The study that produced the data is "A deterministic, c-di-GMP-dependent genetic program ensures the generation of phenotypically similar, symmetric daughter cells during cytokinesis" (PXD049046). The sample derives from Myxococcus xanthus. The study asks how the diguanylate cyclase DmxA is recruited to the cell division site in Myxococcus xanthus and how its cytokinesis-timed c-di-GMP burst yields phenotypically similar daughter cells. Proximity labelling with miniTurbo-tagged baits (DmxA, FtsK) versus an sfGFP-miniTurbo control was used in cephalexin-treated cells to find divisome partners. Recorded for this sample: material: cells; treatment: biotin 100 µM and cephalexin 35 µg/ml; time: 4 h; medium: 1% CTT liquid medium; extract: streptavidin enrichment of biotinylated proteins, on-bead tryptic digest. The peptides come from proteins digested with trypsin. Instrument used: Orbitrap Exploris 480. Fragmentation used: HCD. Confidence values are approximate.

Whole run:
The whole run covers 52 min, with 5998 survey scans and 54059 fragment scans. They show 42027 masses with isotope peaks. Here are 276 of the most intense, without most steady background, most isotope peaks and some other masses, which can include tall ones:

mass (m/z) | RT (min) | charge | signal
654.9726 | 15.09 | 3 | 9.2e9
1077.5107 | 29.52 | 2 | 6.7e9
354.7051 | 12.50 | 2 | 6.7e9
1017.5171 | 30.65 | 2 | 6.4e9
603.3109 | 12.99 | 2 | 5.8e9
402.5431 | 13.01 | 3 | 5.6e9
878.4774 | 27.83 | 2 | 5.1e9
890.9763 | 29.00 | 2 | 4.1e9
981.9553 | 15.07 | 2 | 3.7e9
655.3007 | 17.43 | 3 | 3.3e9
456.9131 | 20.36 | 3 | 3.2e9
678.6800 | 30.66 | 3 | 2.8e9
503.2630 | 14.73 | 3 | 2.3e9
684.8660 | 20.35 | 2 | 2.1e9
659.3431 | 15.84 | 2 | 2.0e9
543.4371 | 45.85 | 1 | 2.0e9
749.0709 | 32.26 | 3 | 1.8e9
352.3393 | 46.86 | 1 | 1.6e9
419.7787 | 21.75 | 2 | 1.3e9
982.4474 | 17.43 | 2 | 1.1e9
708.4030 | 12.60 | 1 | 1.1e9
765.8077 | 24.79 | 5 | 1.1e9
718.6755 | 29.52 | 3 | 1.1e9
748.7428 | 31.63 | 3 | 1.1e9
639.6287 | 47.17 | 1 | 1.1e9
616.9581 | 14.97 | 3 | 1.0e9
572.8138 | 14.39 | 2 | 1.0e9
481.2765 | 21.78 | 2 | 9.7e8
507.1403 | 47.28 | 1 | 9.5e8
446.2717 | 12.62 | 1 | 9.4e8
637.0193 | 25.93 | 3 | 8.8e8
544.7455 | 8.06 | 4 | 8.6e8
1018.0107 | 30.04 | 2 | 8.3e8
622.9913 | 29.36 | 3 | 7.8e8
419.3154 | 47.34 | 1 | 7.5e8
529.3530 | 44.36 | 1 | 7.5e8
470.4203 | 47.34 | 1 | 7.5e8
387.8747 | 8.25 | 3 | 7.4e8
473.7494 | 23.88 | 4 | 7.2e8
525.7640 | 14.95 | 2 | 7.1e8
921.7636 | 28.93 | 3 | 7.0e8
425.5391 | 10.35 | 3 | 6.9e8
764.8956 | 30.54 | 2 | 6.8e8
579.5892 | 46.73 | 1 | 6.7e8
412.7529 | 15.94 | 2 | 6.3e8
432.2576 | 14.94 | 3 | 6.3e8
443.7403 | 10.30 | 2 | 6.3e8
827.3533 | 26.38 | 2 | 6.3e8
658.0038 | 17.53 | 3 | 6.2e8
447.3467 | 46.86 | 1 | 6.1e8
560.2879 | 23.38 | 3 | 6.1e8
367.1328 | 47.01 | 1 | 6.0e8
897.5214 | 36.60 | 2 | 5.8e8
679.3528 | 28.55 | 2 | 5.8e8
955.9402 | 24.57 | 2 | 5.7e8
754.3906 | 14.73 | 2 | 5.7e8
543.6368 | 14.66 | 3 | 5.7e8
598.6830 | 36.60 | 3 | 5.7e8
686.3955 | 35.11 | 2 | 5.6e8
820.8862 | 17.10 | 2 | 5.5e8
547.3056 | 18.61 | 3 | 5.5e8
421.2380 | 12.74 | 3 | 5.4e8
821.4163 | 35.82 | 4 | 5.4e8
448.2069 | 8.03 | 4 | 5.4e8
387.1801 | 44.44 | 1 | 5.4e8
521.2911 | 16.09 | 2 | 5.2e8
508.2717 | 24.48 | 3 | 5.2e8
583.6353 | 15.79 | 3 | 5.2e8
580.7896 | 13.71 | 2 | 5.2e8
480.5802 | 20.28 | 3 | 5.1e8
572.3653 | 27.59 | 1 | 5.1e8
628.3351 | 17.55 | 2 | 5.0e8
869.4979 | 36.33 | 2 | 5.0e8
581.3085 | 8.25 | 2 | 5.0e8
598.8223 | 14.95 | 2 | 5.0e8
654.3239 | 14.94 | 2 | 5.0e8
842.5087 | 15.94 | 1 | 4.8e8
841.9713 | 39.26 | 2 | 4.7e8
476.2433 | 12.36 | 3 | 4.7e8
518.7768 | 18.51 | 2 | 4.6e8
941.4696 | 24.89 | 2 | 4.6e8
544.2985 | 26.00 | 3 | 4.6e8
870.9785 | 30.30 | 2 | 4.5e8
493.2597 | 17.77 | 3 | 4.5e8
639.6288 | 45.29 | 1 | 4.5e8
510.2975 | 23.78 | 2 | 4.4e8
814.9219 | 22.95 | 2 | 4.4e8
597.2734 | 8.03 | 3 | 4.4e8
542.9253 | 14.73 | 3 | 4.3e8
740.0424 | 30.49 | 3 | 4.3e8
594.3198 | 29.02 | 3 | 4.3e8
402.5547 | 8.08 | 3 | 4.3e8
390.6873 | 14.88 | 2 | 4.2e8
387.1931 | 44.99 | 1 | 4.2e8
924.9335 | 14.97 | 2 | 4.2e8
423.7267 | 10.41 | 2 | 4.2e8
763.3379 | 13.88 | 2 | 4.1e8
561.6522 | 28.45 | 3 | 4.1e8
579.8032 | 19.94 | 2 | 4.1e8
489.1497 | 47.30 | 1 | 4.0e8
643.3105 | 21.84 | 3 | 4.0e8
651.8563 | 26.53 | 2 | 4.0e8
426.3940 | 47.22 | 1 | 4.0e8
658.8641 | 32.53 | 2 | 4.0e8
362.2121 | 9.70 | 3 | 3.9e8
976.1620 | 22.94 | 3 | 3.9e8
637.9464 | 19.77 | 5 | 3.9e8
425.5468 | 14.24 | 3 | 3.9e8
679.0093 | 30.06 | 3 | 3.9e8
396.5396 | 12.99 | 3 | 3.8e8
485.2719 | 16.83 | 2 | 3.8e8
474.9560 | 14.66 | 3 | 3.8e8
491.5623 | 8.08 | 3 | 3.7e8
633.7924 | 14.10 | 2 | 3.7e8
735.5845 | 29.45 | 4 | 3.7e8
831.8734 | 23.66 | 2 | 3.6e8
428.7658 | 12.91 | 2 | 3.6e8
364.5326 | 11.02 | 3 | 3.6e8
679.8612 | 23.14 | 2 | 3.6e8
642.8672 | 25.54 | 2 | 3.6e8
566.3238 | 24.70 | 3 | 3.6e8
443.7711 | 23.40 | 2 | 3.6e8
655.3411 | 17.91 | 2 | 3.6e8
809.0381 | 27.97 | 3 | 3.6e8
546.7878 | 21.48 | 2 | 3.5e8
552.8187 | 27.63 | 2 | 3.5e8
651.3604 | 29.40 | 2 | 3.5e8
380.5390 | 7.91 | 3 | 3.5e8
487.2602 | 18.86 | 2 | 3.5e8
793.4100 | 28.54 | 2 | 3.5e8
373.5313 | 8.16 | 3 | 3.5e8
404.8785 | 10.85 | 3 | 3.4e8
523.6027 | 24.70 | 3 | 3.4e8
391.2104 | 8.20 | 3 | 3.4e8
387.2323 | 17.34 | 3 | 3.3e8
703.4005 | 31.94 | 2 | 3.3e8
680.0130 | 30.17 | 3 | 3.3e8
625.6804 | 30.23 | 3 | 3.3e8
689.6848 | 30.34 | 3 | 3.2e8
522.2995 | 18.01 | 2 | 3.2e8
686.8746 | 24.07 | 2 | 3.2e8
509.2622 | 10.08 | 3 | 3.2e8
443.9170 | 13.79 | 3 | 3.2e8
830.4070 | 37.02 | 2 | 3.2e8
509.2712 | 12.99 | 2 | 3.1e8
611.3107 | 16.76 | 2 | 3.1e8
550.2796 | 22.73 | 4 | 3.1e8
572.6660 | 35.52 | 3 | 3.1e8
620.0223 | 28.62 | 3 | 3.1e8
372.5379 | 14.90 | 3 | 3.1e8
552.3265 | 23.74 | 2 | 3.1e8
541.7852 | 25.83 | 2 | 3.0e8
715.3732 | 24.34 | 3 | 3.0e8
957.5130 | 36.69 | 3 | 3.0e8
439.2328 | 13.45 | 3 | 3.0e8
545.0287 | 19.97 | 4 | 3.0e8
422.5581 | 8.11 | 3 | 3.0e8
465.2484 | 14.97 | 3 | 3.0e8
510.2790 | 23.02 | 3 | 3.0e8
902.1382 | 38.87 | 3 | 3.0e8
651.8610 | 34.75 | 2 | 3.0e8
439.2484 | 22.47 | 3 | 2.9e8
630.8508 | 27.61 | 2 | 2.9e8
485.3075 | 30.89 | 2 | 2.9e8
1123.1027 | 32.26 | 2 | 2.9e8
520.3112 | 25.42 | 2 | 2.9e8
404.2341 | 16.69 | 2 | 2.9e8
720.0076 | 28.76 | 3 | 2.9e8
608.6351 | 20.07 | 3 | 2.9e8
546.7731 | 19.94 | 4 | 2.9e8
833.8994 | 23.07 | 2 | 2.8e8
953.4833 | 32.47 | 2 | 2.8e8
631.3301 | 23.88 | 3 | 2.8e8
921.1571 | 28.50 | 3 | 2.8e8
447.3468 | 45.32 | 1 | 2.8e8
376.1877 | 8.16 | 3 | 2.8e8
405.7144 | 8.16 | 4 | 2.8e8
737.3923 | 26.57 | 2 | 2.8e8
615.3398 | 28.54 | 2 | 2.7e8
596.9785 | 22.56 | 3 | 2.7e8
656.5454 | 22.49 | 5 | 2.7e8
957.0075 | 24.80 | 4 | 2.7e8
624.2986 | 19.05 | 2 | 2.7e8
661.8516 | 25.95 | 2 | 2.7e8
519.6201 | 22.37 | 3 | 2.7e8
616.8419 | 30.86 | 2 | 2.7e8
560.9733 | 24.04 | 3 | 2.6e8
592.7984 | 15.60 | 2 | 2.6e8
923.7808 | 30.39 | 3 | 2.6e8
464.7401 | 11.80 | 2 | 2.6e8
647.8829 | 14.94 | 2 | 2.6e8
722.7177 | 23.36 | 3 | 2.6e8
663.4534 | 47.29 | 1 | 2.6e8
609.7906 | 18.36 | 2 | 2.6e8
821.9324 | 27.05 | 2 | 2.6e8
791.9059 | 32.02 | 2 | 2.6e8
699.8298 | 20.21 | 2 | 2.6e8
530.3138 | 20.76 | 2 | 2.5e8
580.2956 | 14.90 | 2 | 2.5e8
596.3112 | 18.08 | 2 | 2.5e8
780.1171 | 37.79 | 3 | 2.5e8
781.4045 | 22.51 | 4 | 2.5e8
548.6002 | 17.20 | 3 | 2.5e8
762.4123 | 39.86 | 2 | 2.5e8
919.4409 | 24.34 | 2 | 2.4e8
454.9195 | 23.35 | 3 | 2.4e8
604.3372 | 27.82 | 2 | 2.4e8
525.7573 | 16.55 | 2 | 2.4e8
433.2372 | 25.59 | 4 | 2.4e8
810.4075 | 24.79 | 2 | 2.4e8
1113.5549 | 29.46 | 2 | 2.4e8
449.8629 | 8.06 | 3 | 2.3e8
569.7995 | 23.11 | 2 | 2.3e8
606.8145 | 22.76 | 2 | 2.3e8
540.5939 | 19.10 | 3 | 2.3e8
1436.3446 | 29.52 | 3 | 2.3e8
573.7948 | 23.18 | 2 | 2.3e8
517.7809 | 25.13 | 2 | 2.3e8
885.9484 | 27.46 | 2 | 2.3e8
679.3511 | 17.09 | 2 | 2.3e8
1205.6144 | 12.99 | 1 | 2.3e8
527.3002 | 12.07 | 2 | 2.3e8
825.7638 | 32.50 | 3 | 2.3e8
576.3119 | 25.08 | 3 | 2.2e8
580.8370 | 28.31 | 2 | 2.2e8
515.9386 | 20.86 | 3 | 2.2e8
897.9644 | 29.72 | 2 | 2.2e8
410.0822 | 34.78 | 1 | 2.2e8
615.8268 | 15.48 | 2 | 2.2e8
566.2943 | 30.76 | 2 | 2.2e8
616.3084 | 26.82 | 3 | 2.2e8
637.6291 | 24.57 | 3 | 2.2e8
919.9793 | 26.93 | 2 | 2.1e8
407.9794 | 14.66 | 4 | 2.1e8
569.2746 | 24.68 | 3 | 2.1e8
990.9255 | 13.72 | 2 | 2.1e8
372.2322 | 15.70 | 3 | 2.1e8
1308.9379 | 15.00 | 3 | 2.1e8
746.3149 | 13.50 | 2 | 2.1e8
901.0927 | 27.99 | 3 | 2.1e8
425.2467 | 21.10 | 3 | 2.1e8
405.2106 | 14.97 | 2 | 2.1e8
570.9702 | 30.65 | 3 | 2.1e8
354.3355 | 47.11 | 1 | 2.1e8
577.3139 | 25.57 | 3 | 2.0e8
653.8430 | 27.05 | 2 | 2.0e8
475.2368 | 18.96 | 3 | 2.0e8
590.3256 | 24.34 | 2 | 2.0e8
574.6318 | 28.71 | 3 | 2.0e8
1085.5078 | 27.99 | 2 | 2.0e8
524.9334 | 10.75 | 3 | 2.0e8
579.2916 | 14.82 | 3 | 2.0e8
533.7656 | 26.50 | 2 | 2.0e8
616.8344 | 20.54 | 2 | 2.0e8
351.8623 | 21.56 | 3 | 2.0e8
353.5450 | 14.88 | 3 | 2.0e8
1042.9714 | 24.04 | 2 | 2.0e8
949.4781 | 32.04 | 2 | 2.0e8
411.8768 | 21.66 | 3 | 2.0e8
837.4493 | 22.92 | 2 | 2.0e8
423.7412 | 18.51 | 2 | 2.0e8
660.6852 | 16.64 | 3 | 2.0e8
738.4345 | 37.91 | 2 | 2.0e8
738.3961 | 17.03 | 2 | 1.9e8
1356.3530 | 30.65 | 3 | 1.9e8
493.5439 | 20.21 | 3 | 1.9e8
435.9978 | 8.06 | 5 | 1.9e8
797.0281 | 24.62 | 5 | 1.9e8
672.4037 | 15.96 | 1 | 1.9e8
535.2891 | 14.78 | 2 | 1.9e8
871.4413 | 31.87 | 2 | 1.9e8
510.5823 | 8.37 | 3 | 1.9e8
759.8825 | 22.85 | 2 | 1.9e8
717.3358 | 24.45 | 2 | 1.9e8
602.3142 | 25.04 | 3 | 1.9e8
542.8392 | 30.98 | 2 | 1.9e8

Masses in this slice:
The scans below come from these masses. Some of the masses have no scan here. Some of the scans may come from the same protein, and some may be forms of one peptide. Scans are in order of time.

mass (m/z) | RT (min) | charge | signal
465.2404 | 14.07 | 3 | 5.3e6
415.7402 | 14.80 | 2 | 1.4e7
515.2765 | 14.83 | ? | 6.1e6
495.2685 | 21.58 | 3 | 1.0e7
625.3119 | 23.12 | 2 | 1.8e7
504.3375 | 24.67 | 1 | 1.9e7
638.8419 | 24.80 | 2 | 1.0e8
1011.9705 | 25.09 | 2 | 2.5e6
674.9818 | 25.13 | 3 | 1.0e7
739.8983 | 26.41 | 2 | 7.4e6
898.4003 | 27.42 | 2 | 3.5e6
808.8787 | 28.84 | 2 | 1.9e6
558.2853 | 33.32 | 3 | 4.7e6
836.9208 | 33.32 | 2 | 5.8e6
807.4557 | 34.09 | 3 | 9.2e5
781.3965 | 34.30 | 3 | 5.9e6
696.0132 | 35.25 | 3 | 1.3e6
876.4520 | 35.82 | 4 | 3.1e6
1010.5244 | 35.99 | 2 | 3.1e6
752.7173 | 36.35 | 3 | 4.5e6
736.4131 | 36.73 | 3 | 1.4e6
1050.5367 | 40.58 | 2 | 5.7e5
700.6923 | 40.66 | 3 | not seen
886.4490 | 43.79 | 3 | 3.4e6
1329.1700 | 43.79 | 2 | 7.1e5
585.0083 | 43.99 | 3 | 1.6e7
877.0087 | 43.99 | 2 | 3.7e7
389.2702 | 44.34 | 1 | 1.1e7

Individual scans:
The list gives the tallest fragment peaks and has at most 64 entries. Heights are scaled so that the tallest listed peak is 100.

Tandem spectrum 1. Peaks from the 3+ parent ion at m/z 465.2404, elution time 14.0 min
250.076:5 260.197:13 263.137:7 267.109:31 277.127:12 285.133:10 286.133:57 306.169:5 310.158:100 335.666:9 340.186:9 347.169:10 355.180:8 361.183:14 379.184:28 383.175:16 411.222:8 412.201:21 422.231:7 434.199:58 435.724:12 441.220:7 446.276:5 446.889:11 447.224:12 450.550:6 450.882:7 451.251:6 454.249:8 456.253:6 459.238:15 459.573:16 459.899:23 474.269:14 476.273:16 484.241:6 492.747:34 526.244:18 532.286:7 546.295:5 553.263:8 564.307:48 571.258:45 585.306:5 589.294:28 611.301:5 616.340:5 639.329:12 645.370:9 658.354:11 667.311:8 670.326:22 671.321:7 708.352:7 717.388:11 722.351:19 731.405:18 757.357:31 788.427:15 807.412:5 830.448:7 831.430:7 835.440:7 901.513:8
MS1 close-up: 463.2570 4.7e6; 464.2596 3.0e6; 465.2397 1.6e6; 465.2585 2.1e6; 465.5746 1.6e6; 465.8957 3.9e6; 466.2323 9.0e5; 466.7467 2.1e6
Matches:
1) EHPEIAKDIEGR, probability 0.99
Source protein: Protein RecA 2 (recA2, P48292)
Annotated peaks:
361.183  y3
474.269  y4
589.294  y5
717.388  y6
788.427  y7
901.513  y8
564.307  y10(2+)
267.109  b2
456.253  y4-18
459.238  precursor-18(3+)
340.186  internal PEI
411.222  internal PEIA
459.573  precursor-18(3+) isotope

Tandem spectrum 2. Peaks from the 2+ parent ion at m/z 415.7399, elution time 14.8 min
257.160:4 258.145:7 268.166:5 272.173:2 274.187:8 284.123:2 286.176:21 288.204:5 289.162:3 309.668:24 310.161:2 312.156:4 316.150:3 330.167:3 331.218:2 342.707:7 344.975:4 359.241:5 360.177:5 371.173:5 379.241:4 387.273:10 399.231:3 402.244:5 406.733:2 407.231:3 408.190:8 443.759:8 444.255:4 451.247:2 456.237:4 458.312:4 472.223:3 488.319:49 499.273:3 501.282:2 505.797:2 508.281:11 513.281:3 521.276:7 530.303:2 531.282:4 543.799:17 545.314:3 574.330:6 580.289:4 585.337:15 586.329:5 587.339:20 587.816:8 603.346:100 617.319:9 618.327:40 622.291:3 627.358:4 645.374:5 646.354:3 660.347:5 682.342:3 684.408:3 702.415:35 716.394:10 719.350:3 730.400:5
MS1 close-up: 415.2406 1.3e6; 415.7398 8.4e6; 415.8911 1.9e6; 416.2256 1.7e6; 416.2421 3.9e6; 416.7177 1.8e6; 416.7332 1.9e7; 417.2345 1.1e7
Matches:
1) GAVDTLVR, probability 0.90
Annotated peaks:
274.187  y2
387.273  y3
488.319  y4
603.346  y5
702.415  y6
257.160  y2-17
585.337  y5-18
684.408  y6-18
342.707  y6-18(2+)
406.733  precursor-18(2+)
407.231  precursor-17(2+)
312.156  internal DTL-18
316.150  internal VDT
330.167  internal DTL

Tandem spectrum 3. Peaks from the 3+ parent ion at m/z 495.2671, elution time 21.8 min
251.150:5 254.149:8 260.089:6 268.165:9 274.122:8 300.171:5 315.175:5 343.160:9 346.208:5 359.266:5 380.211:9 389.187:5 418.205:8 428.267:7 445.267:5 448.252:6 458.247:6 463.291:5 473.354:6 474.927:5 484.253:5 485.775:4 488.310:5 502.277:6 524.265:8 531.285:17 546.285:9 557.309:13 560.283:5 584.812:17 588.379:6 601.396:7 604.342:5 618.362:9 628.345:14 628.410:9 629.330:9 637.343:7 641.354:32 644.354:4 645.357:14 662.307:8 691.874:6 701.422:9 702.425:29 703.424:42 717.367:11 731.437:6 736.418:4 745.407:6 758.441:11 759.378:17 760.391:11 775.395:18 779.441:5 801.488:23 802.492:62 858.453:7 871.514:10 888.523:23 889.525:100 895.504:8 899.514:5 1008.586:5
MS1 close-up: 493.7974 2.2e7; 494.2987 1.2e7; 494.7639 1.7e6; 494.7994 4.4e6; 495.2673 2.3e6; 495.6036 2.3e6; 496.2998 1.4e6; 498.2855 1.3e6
Matches:
1) TTLC(+57.02)LHIVAEAQK, probability 0.90
Source protein: Protein RecA 2 (recA2, P48292)
Annotated peaks:
346.208  y3
546.285  y5
645.357  y6
758.441  y7
895.504  y8
448.252  y8(2+)
1008.586  y9
584.812  y10(2+)
641.354  y11(2+)
691.874  y12(2+)

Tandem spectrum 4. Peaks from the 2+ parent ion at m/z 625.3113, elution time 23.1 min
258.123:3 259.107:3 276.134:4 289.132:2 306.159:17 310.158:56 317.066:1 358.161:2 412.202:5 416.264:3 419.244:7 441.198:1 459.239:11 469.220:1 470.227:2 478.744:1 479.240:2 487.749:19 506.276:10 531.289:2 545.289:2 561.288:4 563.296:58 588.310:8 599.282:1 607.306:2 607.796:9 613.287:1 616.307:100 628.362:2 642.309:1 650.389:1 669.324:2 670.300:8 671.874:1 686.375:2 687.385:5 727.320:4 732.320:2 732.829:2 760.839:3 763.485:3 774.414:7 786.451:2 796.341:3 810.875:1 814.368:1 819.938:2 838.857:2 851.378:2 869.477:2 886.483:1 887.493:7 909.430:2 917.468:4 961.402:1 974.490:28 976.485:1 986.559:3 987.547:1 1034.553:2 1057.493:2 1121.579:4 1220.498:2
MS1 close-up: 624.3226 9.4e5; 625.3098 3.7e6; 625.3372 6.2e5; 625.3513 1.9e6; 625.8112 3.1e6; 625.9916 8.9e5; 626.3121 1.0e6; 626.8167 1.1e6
Matches:
1) QFGK(+226.08)GSIMR, probability 0.90
Source protein: Protein RecA 2 (recA2, P48292)
Annotated peaks:
306.159  y2
419.244  y3
506.276  y4
563.296  y5
917.468  y6
459.239  y6(2+)
974.490  y7
487.749  y7(2+)
561.288  y8(2+)
276.134  b2
289.132  y2-17
545.289  y5-18
478.744  y7-18(2+)
479.240  y7-17(2+)
258.123  b2-18
259.107  b2-17
669.324  b4-18
670.300  b4-17
727.320  b5-17
1057.493  b8-18
616.307  precursor-18(2+)
412.202  internal GK(+226.08)
469.220  internal GK(+226.08)G

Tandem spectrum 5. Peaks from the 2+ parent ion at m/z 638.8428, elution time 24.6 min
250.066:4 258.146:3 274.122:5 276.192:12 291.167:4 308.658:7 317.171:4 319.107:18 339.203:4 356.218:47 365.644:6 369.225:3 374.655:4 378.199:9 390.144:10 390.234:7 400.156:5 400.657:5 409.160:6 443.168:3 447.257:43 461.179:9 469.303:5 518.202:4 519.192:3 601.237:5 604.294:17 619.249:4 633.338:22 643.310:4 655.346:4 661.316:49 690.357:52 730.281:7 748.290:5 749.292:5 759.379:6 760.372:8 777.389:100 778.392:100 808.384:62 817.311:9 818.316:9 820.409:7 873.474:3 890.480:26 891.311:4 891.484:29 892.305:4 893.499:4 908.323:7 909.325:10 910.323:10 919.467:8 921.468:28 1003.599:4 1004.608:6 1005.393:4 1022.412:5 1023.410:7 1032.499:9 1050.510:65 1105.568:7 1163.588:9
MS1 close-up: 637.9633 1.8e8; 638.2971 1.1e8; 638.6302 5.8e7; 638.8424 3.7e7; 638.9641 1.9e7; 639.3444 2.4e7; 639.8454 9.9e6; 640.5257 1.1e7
Matches:
1) IIEIFGPESSGK, probability 0.99
Source protein: Protein RecA 2 (recA2, P48292)
Annotated peaks:
291.167  y3
378.199  y4
604.294  y6
661.316  y7
808.384  y8
921.468  y9
1050.510  y10
1163.588  y11
356.218  b3
469.303  b4
643.310  y7-18
1032.499  y10-18

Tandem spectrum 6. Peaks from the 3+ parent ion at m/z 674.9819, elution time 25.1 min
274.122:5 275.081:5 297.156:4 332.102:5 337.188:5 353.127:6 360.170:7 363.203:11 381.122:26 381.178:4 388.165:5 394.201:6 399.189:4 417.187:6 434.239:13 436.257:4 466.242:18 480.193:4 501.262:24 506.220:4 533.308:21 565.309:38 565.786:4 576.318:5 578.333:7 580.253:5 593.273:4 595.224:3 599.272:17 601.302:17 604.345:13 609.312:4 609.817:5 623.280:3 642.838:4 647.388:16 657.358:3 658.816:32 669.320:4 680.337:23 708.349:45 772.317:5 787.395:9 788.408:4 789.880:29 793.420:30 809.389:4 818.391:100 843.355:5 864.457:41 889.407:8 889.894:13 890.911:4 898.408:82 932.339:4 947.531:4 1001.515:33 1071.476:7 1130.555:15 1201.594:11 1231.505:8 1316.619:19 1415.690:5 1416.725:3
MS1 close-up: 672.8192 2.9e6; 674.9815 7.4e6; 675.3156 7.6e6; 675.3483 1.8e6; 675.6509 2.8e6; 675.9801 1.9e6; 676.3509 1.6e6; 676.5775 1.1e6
Matches:
1) GGIC(+57.02)GYVDAEHALDVGYAR, probability 0.99
Source protein: Protein RecA 2 (recA2, P48292)
Annotated peaks:
466.242  y4
565.309  y5
680.337  y6
793.420  y7
864.457  y8
1001.515  y9
501.262  y9(2+)
1130.555  y10
565.786  y10(2+)
1201.594  y11
601.302  y11(2+)
1316.619  y12
658.816  y12(2+)
1415.690  y13
708.349  y13(2+)
789.880  y14(2+)
818.391  y15(2+)
898.408  y16(2+)
599.272  y16(3+)
388.165  b4
809.389  y15-18(2+)
889.894  y16-17(2+)
360.170  a4
274.122  internal IC(+57.02)
381.122  internal C(+57.02)GY
480.193  internal C(+57.02)GYV

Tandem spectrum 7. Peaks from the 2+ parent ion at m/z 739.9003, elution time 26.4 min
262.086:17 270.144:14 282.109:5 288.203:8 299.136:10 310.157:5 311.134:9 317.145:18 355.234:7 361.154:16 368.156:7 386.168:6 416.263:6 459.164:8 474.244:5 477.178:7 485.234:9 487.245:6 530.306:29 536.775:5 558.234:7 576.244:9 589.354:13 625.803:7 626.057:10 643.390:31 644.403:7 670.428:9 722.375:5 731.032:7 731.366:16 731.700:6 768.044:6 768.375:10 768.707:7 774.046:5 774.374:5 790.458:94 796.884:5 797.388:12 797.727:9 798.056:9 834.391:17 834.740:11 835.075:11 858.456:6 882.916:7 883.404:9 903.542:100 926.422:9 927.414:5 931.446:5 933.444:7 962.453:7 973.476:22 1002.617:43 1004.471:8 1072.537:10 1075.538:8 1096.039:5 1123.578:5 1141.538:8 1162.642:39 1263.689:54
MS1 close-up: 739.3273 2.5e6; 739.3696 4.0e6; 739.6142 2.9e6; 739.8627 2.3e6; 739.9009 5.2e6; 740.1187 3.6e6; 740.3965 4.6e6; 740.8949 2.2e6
Matches:
1) SQTC(+57.02)VIFINQIR, probability 0.90
Source protein: Protein RecA 2 (recA2, P48292)
Annotated peaks:
288.203  y2
416.263  y3
530.306  y4
643.390  y5
790.458  y6
903.542  y7
1002.617  y8
1162.642  y9
1263.689  y10
317.145  b3
477.178  b4
576.244  b5
299.136  b3-18
459.164  b4-18
558.234  b5-18
262.086  internal TC(+57.02)
361.154  internal TC(+57.02)V

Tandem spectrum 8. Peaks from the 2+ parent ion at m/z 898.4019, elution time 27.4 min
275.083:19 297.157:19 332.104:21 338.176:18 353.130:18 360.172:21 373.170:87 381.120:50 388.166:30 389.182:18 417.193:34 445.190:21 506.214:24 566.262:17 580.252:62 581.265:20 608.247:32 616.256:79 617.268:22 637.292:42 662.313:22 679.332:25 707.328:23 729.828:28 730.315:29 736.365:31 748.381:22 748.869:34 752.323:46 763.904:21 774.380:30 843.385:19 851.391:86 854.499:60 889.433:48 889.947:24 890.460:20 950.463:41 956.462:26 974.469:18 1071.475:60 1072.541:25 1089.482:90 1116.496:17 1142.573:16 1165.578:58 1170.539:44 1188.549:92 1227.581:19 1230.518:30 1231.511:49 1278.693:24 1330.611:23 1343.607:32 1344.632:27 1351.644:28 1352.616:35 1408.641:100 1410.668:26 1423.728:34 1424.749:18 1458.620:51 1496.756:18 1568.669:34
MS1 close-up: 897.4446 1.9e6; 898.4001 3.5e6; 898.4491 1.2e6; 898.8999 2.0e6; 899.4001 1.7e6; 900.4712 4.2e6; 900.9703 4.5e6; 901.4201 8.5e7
Relative to scan 6, this peptide measures about 227.13 Da lighter. Recurring here: scan 6's b4. Shifted by that mass: scan 6's y5 to 338.176 (y3 here), y9 to 774.380 (y7 here), y11 to 974.469 (y9 here), y12 to 1089.482 (y10 here), y13 to 1188.549 (y11 here).
Matches:
1) GGIC(+57.02)GYVDAEHALDVGY, probability 0.99
Source protein: Protein RecA 2 (recA2, P48292)
Annotated peaks:
338.176  y3
774.380  y7
974.469  y9
1089.482  y10
1188.549  y11
1408.641  y13
1568.669  y14
388.166  b4
445.190  b5
608.247  b6
707.328  b7
580.252  b11(2+)
1230.518  b12
1343.607  b13
1458.620  b14
729.828  b14(2+)
956.462  y9-18
1071.475  y10-18
1170.539  y11-18
360.172  a4
417.193  a5
381.120  internal C(+57.02)GY

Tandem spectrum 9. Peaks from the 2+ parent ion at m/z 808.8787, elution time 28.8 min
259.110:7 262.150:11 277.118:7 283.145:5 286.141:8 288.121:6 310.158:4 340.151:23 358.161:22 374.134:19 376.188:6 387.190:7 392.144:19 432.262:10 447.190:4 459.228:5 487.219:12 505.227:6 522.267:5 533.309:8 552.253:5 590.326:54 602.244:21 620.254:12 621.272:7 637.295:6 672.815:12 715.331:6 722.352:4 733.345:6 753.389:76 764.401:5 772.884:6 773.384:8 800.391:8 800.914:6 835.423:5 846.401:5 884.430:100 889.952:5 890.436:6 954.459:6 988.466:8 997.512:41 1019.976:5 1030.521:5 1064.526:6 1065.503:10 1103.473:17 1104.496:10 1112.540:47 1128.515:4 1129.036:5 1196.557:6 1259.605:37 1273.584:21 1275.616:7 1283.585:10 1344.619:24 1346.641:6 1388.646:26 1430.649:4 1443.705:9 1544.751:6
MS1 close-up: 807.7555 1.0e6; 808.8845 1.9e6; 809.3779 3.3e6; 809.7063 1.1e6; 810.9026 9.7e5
Matches:
1) EVEFDIMYGTGISR, probability 0.90
Source protein: Protein RecA 2 (recA2, P48292)
Annotated peaks:
262.150  y2
432.262  y4
533.309  y5
590.326  y6
753.389  y7
884.430  y8
997.512  y9
1112.540  y10
1259.605  y11
1388.646  y12
358.161  b3
505.227  b4
620.254  b5
733.345  b6
340.151  b3-18
487.219  b4-18
602.244  b5-18
715.331  b6-18
259.110  internal EF-18
277.118  internal EF
374.134  internal EFD-18
376.188  internal VEF
392.144  internal EFD
Likely co-fragmented peptide: VADTMESFTVAGIDSTHDEMLR/3 at m/z 809.04, with b3 286.141, b4 387.190, y9 1103.473, y11 1273.584, y12 1344.619

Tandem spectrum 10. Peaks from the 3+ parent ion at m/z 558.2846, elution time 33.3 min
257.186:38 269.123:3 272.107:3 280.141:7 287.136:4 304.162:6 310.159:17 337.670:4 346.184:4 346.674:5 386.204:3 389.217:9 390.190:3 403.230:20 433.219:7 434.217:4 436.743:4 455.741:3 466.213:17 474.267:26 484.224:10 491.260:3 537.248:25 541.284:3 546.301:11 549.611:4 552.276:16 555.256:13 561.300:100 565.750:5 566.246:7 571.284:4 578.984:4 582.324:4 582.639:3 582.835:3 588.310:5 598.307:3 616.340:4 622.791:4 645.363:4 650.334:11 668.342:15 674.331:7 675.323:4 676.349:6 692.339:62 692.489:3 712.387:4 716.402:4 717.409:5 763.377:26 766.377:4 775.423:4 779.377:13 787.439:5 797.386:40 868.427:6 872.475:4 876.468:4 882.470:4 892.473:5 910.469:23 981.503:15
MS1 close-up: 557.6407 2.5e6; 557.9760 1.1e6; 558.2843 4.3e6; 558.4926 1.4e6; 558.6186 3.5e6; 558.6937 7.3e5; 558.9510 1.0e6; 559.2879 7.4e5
Matches:
1) EK(+226.08)AIELAMSAVER, probability 0.85
Source protein: Protein RecA 2 (recA2, P48292)
Annotated peaks:
304.162  y2
403.230  y3
474.267  y4
561.300  y5
692.339  y6
346.674  y6(2+)
763.377  y7
876.468  y8
484.224  b2
555.256  b3
668.342  b4
797.386  b5
910.469  b6
455.741  b6(2+)
981.503  b7
491.260  b7(2+)
287.136  y2-17
386.204  y3-17
674.331  y6-18
337.670  y6-18(2+)
466.213  b2-18
537.248  b3-18
650.334  b4-18
779.377  b5-18
390.190  b5-18(2+)
676.349  b11-18(2+)
882.470  a6
552.276  precursor-18(3+)

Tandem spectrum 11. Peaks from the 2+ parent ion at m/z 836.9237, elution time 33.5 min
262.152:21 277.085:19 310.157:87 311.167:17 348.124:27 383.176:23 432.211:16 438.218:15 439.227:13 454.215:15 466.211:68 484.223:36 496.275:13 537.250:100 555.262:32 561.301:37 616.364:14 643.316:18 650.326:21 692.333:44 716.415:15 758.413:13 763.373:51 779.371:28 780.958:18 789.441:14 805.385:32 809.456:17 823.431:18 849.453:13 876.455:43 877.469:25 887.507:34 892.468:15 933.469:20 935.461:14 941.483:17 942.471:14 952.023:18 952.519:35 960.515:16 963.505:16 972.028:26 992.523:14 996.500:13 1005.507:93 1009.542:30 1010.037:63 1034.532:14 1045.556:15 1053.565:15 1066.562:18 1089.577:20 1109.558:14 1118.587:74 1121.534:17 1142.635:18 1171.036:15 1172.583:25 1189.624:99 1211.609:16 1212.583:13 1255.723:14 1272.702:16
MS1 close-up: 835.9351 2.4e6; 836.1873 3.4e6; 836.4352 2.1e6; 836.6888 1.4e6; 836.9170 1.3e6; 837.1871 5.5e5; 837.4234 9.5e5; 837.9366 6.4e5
The same neutral mass as scan 10, in a different charge state and at about the same time. The peaks in common include that scan's b2, b3, y5, y6, y7 and y8.
Matches:
1) EK(+226.08)AIELAMSAVER, probability 0.90
Source protein: Protein RecA 2 (recA2, P48292)
Annotated peaks:
561.301  y5
692.333  y6
763.373  y7
876.455  y8
1005.507  y9
1118.587  y10
1189.624  y11
484.223  b2
555.262  b3
1172.583  y11-17
466.211  b2-18
537.250  b3-18
650.326  b4-18
779.371  b5-18
892.468  b6-18
963.505  b7-18

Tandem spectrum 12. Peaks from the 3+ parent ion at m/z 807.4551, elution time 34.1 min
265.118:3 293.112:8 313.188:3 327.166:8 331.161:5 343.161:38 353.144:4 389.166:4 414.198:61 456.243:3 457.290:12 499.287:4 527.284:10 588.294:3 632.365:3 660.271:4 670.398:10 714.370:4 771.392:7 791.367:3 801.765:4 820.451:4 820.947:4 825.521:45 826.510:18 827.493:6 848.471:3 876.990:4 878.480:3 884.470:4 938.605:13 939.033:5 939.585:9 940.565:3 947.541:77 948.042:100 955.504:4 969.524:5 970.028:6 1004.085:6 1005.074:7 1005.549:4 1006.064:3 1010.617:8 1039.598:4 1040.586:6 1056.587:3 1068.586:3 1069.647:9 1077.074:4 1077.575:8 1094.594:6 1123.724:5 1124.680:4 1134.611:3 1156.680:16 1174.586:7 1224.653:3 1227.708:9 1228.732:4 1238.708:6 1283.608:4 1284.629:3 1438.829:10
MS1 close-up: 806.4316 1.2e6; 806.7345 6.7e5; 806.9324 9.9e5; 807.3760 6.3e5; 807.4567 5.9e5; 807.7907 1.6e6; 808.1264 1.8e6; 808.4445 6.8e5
Matches:
1) DVQAIPTGSISLDIALGVGGVPKGR, probability 0.90
Source protein: Protein RecA 2 (recA2, P48292)
Annotated peaks:
457.290  y4
670.398  y7
939.585  y10
1010.617  y11
1238.708  y13
1438.829  y15
947.541  y20(2+)
1004.085  y21(2+)
1039.598  y22(2+)
343.161  b3
414.198  b4
527.284  b5
939.033  y20-17(2+)
499.287  a5
801.765  precursor-17(3+)
313.188  internal QAI
456.243  internal PTGSI
948.042  y20(2+) isotope
Likely co-fragmented peptide: TSAEASMIPVVLEIR/2 at m/z 808.44, with b4 389.166, y7 825.521, y8 938.605, y9 1069.647, y10 1156.680, y11 1227.708

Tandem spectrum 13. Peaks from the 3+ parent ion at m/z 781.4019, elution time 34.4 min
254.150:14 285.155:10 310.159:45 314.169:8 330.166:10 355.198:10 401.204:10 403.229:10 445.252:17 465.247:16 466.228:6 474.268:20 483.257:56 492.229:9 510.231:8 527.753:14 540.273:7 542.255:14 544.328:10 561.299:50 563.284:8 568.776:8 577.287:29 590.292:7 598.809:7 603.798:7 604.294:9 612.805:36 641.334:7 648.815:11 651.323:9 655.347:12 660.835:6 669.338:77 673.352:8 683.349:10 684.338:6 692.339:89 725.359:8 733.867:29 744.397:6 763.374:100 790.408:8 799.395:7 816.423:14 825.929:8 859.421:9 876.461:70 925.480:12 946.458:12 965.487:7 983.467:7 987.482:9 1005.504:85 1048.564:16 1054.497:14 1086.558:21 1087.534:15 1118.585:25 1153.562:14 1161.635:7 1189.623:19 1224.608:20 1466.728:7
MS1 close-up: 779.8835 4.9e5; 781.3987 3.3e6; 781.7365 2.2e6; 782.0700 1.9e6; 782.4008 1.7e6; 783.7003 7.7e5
Relative to scan 11, the neutral mass is about 669.35 Da heavier. Shared peaks include that scan's y5, y6, y7, y8, y9, y10 and y11. Shifted by that mass: that scan's b2 to 1153.562 (b8 here), b3 to 1224.608 (b9 here).
Matches:
1) AVNQEKEK(+226.08)AIELAMSAVER, probability 0.90
Source protein: Protein RecA 2 (recA2, P48292)
Annotated peaks:
403.229  y3
474.268  y4
561.299  y5
692.339  y6
763.374  y7
876.461  y8
1005.504  y9
1118.585  y10
1189.623  y11
965.487  y15(2+)
285.155  b3
542.255  b5
799.395  b7
1153.562  b8
577.287  b8(2+)
1224.608  b9
612.805  b9(2+)
1466.728  b11
733.867  b11(2+)
790.408  b12(2+)
825.929  b13(2+)
987.482  y9-18
568.776  b8-17(2+)
603.798  b9-18(2+)
604.294  b9-17(2+)
660.835  b10-17(2+)
725.359  b11-17(2+)
314.169  internal AIE
683.349  internal KEK(+226.08)A

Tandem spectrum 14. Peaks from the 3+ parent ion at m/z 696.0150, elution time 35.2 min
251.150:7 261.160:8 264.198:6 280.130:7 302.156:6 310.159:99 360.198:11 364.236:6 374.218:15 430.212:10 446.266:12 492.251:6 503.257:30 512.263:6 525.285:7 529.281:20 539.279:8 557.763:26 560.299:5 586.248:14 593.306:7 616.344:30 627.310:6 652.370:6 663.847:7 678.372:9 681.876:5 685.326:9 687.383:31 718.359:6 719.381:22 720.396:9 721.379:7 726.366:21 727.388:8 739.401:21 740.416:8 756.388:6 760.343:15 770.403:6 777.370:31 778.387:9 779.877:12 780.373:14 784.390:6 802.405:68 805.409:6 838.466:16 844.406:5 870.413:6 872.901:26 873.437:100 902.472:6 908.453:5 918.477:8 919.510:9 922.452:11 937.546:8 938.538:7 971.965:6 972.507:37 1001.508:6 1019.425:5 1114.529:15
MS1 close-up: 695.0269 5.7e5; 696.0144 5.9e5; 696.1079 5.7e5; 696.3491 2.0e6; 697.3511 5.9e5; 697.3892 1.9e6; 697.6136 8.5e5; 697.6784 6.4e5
Matches:
1) MLGQVC(+57.02)AK(+226.08)VADAIEAQR, probability 0.90
Source protein: Uncharacterized protein (BHS09_06810, A0AAE6KR43)
Annotated peaks:
374.218  y3
503.257  y4
616.344  y5
687.383  y6
802.405  y7
873.437  y8
972.507  y9
663.847  y10(2+)
302.156  b3
430.212  b4
529.281  b5
760.343  b7
1114.529  b8
557.763  b8(2+)
784.390  y7-18
512.263  b5-17
525.285  internal AK(+226.08)V
586.248  internal C(+57.02)AK(+226.08)

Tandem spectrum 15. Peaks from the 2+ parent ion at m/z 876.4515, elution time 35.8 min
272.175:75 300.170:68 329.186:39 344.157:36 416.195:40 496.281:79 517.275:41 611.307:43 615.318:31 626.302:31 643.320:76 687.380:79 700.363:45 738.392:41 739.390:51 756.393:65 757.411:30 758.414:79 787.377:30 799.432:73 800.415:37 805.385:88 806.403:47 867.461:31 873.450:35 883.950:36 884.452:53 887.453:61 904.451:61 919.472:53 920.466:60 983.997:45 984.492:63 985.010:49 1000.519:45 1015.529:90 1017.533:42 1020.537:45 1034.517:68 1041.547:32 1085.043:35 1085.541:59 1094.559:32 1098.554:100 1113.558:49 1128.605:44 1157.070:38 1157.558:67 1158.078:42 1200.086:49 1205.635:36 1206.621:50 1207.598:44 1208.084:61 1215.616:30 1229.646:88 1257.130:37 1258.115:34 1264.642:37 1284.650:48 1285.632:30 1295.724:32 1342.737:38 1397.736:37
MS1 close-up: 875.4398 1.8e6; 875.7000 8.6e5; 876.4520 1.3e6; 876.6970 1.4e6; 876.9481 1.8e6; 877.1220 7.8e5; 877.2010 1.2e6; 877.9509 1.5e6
Matches: no peptide assigned
Several fragments fit a peptide of similar m/z: RVEESVVNQGWITLQEAGINLDR/3 at m/z 876.12, with y4 517.275, y6 687.380, b6 700.363, y7 758.414, b7 799.432, y8 887.453, b10 1098.554, y10 1128.605, y11 1229.646, y12 1342.737

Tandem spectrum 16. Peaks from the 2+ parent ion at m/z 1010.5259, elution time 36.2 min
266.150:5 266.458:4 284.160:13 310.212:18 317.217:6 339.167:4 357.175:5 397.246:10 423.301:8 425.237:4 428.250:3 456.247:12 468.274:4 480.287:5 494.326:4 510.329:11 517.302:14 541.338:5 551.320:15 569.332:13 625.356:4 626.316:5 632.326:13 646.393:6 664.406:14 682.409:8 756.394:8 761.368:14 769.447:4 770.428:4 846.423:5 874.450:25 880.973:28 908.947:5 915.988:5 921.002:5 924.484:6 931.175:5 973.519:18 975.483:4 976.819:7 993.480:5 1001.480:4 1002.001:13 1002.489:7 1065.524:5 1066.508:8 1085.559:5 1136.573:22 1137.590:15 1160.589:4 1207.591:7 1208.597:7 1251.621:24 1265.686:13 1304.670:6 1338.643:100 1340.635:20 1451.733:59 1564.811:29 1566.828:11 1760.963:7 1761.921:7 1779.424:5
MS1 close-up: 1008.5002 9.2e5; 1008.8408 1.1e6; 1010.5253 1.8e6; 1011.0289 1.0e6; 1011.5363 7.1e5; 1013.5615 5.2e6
Matches:
1) ATSPVLLSDYVLEDAEGLK, probability 0.99
Source protein: Lipoprotein (MXAN_5297, Q1D1M5)
Annotated peaks:
317.217  y3
517.302  y5
632.326  y6
761.368  y7
874.450  y8
973.519  y9
1136.573  y10
1251.621  y11
626.316  y11(2+)
1338.643  y12
1451.733  y13
1564.811  y14
1760.963  y16
880.973  y16(2+)
924.484  y17(2+)
357.175  b4
456.247  b5
569.332  b6
682.409  b7
769.447  b8
428.250  y4-18
915.988  y17-17(2+)
339.167  b4-18
551.320  b6-18
664.406  b7-18
541.338  a6
1002.001  precursor-17(2+)
266.150  internal SPV-18
284.160  internal SPV
310.212  internal PVL
397.246  internal SPVL
510.329  internal PVLLS
625.356  internal PVLLSD

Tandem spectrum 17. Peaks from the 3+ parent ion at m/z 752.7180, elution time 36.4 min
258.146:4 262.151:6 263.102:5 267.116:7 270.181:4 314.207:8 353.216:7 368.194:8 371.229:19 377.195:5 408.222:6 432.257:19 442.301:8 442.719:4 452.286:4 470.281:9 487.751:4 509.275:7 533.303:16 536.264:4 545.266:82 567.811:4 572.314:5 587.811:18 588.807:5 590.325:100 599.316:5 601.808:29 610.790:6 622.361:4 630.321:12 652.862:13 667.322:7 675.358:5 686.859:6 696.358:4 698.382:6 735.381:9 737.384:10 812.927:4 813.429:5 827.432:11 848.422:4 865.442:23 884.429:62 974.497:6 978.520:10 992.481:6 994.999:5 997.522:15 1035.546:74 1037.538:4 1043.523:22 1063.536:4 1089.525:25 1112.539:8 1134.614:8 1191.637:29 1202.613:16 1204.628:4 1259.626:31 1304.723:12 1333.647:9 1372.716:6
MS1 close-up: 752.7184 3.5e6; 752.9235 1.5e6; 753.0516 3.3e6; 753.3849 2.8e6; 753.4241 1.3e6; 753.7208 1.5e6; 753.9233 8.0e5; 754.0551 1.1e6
Compared with scan 9, this peptide measures about 639.39 Da heavier. Recurring here: scan 9's y2, y4, y5, y6, y8 and y10. Moved by the same mass: scan 9's b5 to 1259.626 (b11 here), b6 to 1372.716 (b12 here).
Matches:
1) VAPPFKEVEFDIMYGTGISR, probability 0.99
Source protein: Protein RecA 2 (recA2, P48292)
Annotated peaks:
262.151  y2
432.257  y4
533.303  y5
590.325  y6
377.195  y7(2+)
884.429  y8
442.719  y8(2+)
1112.539  y10
994.999  y17(2+)
1043.523  y18(2+)
997.522  b9
1259.626  b11
630.321  b11(2+)
1372.716  b12
686.859  b12(2+)
258.146  y5-18(2+)
572.314  y6-18
735.381  y7-18
368.194  y7-18(2+)
599.316  internal PPFKE
698.382  internal PPFKEV
Likely co-fragmented peptide: SILGVGIQDLTGGFK/2 at m/z 752.92, with b3 314.207, b4 371.229, y4 408.222, y5 509.275, y7 737.384, y8 865.442, y9 978.520, y10 1035.546, y11 1134.614, y12 1191.637, y13 1304.723

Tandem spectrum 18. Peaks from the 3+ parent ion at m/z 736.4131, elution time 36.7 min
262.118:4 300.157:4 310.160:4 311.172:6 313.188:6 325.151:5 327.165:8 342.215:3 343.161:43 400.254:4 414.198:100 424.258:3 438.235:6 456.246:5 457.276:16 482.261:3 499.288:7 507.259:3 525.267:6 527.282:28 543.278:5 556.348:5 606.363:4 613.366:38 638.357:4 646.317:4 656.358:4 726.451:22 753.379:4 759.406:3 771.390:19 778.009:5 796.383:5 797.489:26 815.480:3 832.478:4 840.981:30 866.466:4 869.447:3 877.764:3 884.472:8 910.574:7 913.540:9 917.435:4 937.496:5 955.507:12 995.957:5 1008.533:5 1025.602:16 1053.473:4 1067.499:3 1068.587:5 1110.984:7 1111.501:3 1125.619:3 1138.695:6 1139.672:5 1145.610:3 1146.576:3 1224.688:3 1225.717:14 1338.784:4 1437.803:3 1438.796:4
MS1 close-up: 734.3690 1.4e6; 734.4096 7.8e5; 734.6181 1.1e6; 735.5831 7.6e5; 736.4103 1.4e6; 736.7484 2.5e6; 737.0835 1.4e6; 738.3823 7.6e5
Compared with scan 12, this peptide measures about 213.13 Da lighter. Shared peaks include that scan's b3, b4 and b5. Moved by the same mass: that scan's y7 to 457.276 (y5 here), y10 to 726.451 (y8 here), y11 to 797.489 (y9 here), y13 to 1025.602 (y11 here), y15 to 1225.717 (y13 here).
Matches:
1) DVQAIPTGSISLDIALGVGGVPK, probability 0.99
Source protein: Protein RecA 2 (recA2, P48292)
Annotated peaks:
400.254  y4
457.276  y5
556.348  y6
613.366  y7
726.451  y8
797.489  y9
910.574  y10
1025.602  y11
1138.695  y12
1225.717  y13
840.981  y18(2+)
343.161  b3
414.198  b4
527.282  b5
869.447  b9
325.151  b3-18
499.288  a5
300.157  internal DIA
311.172  internal GGVP
313.188  internal QAI
456.246  internal PTGSI
543.278  internal PTGSIS

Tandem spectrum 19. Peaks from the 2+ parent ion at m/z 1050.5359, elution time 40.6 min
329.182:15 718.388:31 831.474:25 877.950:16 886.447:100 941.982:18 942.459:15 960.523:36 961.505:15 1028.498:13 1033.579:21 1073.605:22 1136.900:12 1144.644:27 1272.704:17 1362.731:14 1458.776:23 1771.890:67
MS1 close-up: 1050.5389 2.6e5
Matches:
1) LSQPDTGEQALEIAEMLVR, probability 0.90
Source protein: Protein RecA 2 (recA2, P48292)
Annotated peaks:
718.388  y6
831.474  y7
960.523  y8
1073.605  y9
1144.644  y10
1272.704  y11
1458.776  y13
1771.890  y16
886.447  y16(2+)
329.182  b3
877.950  y16-17(2+)
941.982  y17-17(2+)

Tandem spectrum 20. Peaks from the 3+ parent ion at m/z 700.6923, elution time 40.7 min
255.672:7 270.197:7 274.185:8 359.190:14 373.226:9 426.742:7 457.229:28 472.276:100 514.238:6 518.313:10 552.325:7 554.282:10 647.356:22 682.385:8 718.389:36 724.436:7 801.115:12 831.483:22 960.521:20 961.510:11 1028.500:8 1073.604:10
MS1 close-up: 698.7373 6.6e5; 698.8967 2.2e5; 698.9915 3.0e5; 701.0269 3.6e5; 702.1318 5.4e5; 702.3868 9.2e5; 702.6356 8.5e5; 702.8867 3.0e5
Same neutral mass as scan 19, at another charge and at about the same time. Shared peaks include that scan's y6, y7, y8 and y9.
Matches:
1) LSQPDTGEQALEIAEMLVR, probability 0.90
Source protein: Protein RecA 2 (recA2, P48292)
Annotated peaks:
274.185  y2
518.313  y4
647.356  y5
718.389  y6
831.483  y7
960.521  y8
1073.604  y9

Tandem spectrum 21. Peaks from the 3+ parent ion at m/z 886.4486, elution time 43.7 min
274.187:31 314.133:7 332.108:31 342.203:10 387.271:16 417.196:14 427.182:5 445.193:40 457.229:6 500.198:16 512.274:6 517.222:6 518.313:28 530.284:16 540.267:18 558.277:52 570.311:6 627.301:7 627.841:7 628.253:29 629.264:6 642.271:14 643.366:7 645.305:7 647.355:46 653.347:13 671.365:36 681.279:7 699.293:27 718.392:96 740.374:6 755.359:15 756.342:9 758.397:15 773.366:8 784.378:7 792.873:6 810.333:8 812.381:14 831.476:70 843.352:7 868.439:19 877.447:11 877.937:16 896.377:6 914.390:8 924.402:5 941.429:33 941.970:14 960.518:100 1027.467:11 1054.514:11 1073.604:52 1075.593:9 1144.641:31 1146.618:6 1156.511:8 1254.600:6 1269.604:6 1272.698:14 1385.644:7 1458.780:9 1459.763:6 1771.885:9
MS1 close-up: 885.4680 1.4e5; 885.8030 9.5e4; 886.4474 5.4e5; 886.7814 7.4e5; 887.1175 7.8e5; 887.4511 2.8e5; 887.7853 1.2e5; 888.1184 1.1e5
Compared with scan 19, the neutral mass is about 557.27 Da heavier. The peaks in common include scan 19's y6, y7, y8, y9, y10, y11 and y16.
Matches:
1) TDDLLLSQPDTGEQALEIAEMLVR, probability 0.99
Source protein: Protein RecA 2 (recA2, P48292)
Annotated peaks:
274.187  y2
387.271  y3
518.313  y4
647.355  y5
718.392  y6
831.476  y7
960.518  y8
1073.604  y9
1144.641  y10
1272.698  y11
1771.885  y16
332.108  b3
445.193  b4
558.277  b5
671.365  b6
758.397  b7
1385.644  b13
877.447  y16-18(2+)
877.937  y16-17(2+)
941.970  y17-17(2+)
427.182  b4-18
540.267  b5-18
653.347  b6-18
868.439  b8-18
417.196  a4
530.284  a5
643.366  a6
314.133  internal PDT
342.203  internal DLL
457.229  internal DDLL
500.198  internal PDTGE

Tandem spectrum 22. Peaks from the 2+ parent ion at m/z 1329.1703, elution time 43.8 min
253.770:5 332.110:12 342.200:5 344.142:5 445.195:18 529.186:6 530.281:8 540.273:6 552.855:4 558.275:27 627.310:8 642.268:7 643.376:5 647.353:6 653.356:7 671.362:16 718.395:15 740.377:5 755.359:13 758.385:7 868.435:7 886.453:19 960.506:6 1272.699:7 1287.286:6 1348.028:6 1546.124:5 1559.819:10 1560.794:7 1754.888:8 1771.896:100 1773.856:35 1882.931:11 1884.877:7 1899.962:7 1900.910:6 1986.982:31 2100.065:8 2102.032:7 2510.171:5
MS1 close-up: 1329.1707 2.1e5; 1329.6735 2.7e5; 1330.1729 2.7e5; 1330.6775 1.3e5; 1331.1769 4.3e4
Same neutral mass as scan 21, in a different charge state and at about the same time. Shared peaks include scan 21's b5, b6, b7, y5, y6, y8, y11 and y16.
Matches:
1) TDDLLLSQPDTGEQALEIAEMLVR, probability 0.90
Source protein: Protein RecA 2 (recA2, P48292)
Annotated peaks:
647.353  y5
718.395  y6
960.506  y8
1272.699  y11
1559.819  y14
1771.896  y16
1899.962  y17
1986.982  y18
2100.065  y19
332.110  b3
445.195  b4
558.275  b5
671.362  b6
758.385  b7
886.453  b8
1754.888  y16-17
1882.931  y17-17
540.273  b5-18
653.356  b6-18
740.377  b7-18
868.435  b8-18
530.281  a5
342.200  internal DLL

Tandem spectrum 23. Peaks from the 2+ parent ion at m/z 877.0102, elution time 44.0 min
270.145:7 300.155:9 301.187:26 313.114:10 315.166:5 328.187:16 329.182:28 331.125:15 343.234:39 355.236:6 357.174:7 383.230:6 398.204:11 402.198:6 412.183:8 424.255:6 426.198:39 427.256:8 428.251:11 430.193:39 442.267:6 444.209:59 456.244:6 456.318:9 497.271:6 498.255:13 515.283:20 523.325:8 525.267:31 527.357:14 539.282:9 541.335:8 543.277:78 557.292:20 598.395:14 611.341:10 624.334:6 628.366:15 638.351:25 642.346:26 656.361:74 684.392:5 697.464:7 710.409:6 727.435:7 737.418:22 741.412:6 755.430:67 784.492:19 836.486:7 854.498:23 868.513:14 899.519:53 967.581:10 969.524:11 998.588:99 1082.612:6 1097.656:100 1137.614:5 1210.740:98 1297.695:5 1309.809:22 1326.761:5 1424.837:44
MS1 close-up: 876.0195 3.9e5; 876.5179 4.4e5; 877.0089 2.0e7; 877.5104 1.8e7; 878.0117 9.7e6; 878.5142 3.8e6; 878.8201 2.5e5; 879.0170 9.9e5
Matches:
1) SGAIDVLVVDSVAALVPK, probability 0.99
Source protein: Protein RecA 2 (recA2, P48292)
Annotated peaks:
343.234  y3
456.318  y4
527.357  y5
598.395  y6
697.464  y7
784.492  y8
899.519  y9
998.588  y10
1097.656  y11
1210.740  y12
1309.809  y13
1424.837  y14
329.182  b4
444.209  b5
543.277  b6
656.361  b7
755.430  b8
854.498  b9
969.524  b10
1297.695  b14
426.198  b5-18
525.267  b6-18
638.351  b7-18
737.418  b8-18
836.486  b9-18
1137.614  b12-18
301.187  a4
515.283  a6
628.366  a7
727.435  a8
300.155  internal AID
328.187  internal IDV
355.236  internal VAAL
357.174  internal GAID
427.256  internal DVLV

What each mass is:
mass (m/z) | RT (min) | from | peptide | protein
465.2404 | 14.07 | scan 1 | EHPEIAKDIEGR | recA2
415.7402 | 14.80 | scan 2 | GAVDTLVR | -
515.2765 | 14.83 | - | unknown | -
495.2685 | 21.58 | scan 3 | TTLC(+57.02)LHIVAEAQK | recA2
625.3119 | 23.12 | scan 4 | QFGK(+226.08)GSIMR | recA2
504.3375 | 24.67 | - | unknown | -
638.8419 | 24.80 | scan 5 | IIEIFGPESSGK | recA2
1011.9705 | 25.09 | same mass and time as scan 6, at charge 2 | GGIC(+57.02)GYVDAEHALDVGYAR | recA2
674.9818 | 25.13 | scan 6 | GGIC(+57.02)GYVDAEHALDVGYAR | recA2
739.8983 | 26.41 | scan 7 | SQTC(+57.02)VIFINQIR | recA2
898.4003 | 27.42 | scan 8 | GGIC(+57.02)GYVDAEHALDVGY | recA2
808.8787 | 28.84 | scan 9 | EVEFDIMYGTGISR | recA2
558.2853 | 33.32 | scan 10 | EK(+226.08)AIELAMSAVER | recA2
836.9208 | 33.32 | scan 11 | EK(+226.08)AIELAMSAVER | recA2
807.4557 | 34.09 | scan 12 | DVQAIPTGSISLDIALGVGGVPKGR | recA2
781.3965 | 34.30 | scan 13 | AVNQEKEK(+226.08)AIELAMSAVER | recA2
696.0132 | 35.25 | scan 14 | MLGQVC(+57.02)AK(+226.08)VADAIEAQR | Uncharacterized protein (A0AAE6KR43)
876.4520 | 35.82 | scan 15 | unknown | -
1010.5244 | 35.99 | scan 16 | ATSPVLLSDYVLEDAEGLK | Lipoprotein (Q1D1M5)
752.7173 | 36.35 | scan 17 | VAPPFKEVEFDIMYGTGISR | recA2
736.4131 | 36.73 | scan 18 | DVQAIPTGSISLDIALGVGGVPK | recA2
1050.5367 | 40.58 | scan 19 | LSQPDTGEQALEIAEMLVR | recA2
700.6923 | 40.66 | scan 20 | LSQPDTGEQALEIAEMLVR | recA2
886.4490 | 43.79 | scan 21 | TDDLLLSQPDTGEQALEIAEMLVR | recA2
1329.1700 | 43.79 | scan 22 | TDDLLLSQPDTGEQALEIAEMLVR | recA2
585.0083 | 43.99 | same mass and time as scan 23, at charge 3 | SGAIDVLVVDSVAALVPK | recA2
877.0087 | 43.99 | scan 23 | SGAIDVLVVDSVAALVPK | recA2
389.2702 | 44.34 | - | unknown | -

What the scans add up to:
- Scans 1, 3, 4, 5, 6, 7, 8, 9, 10, 11, 12, 13, 17, 18, 19, 20, 21, 22 and 23: 16 peptides of Protein RecA 2 (recA2, P48292). These scans cover residues 2-29, 39-88, 90-108, 114-155, 188-199, 254-273 and 314-325 of its 358 residues.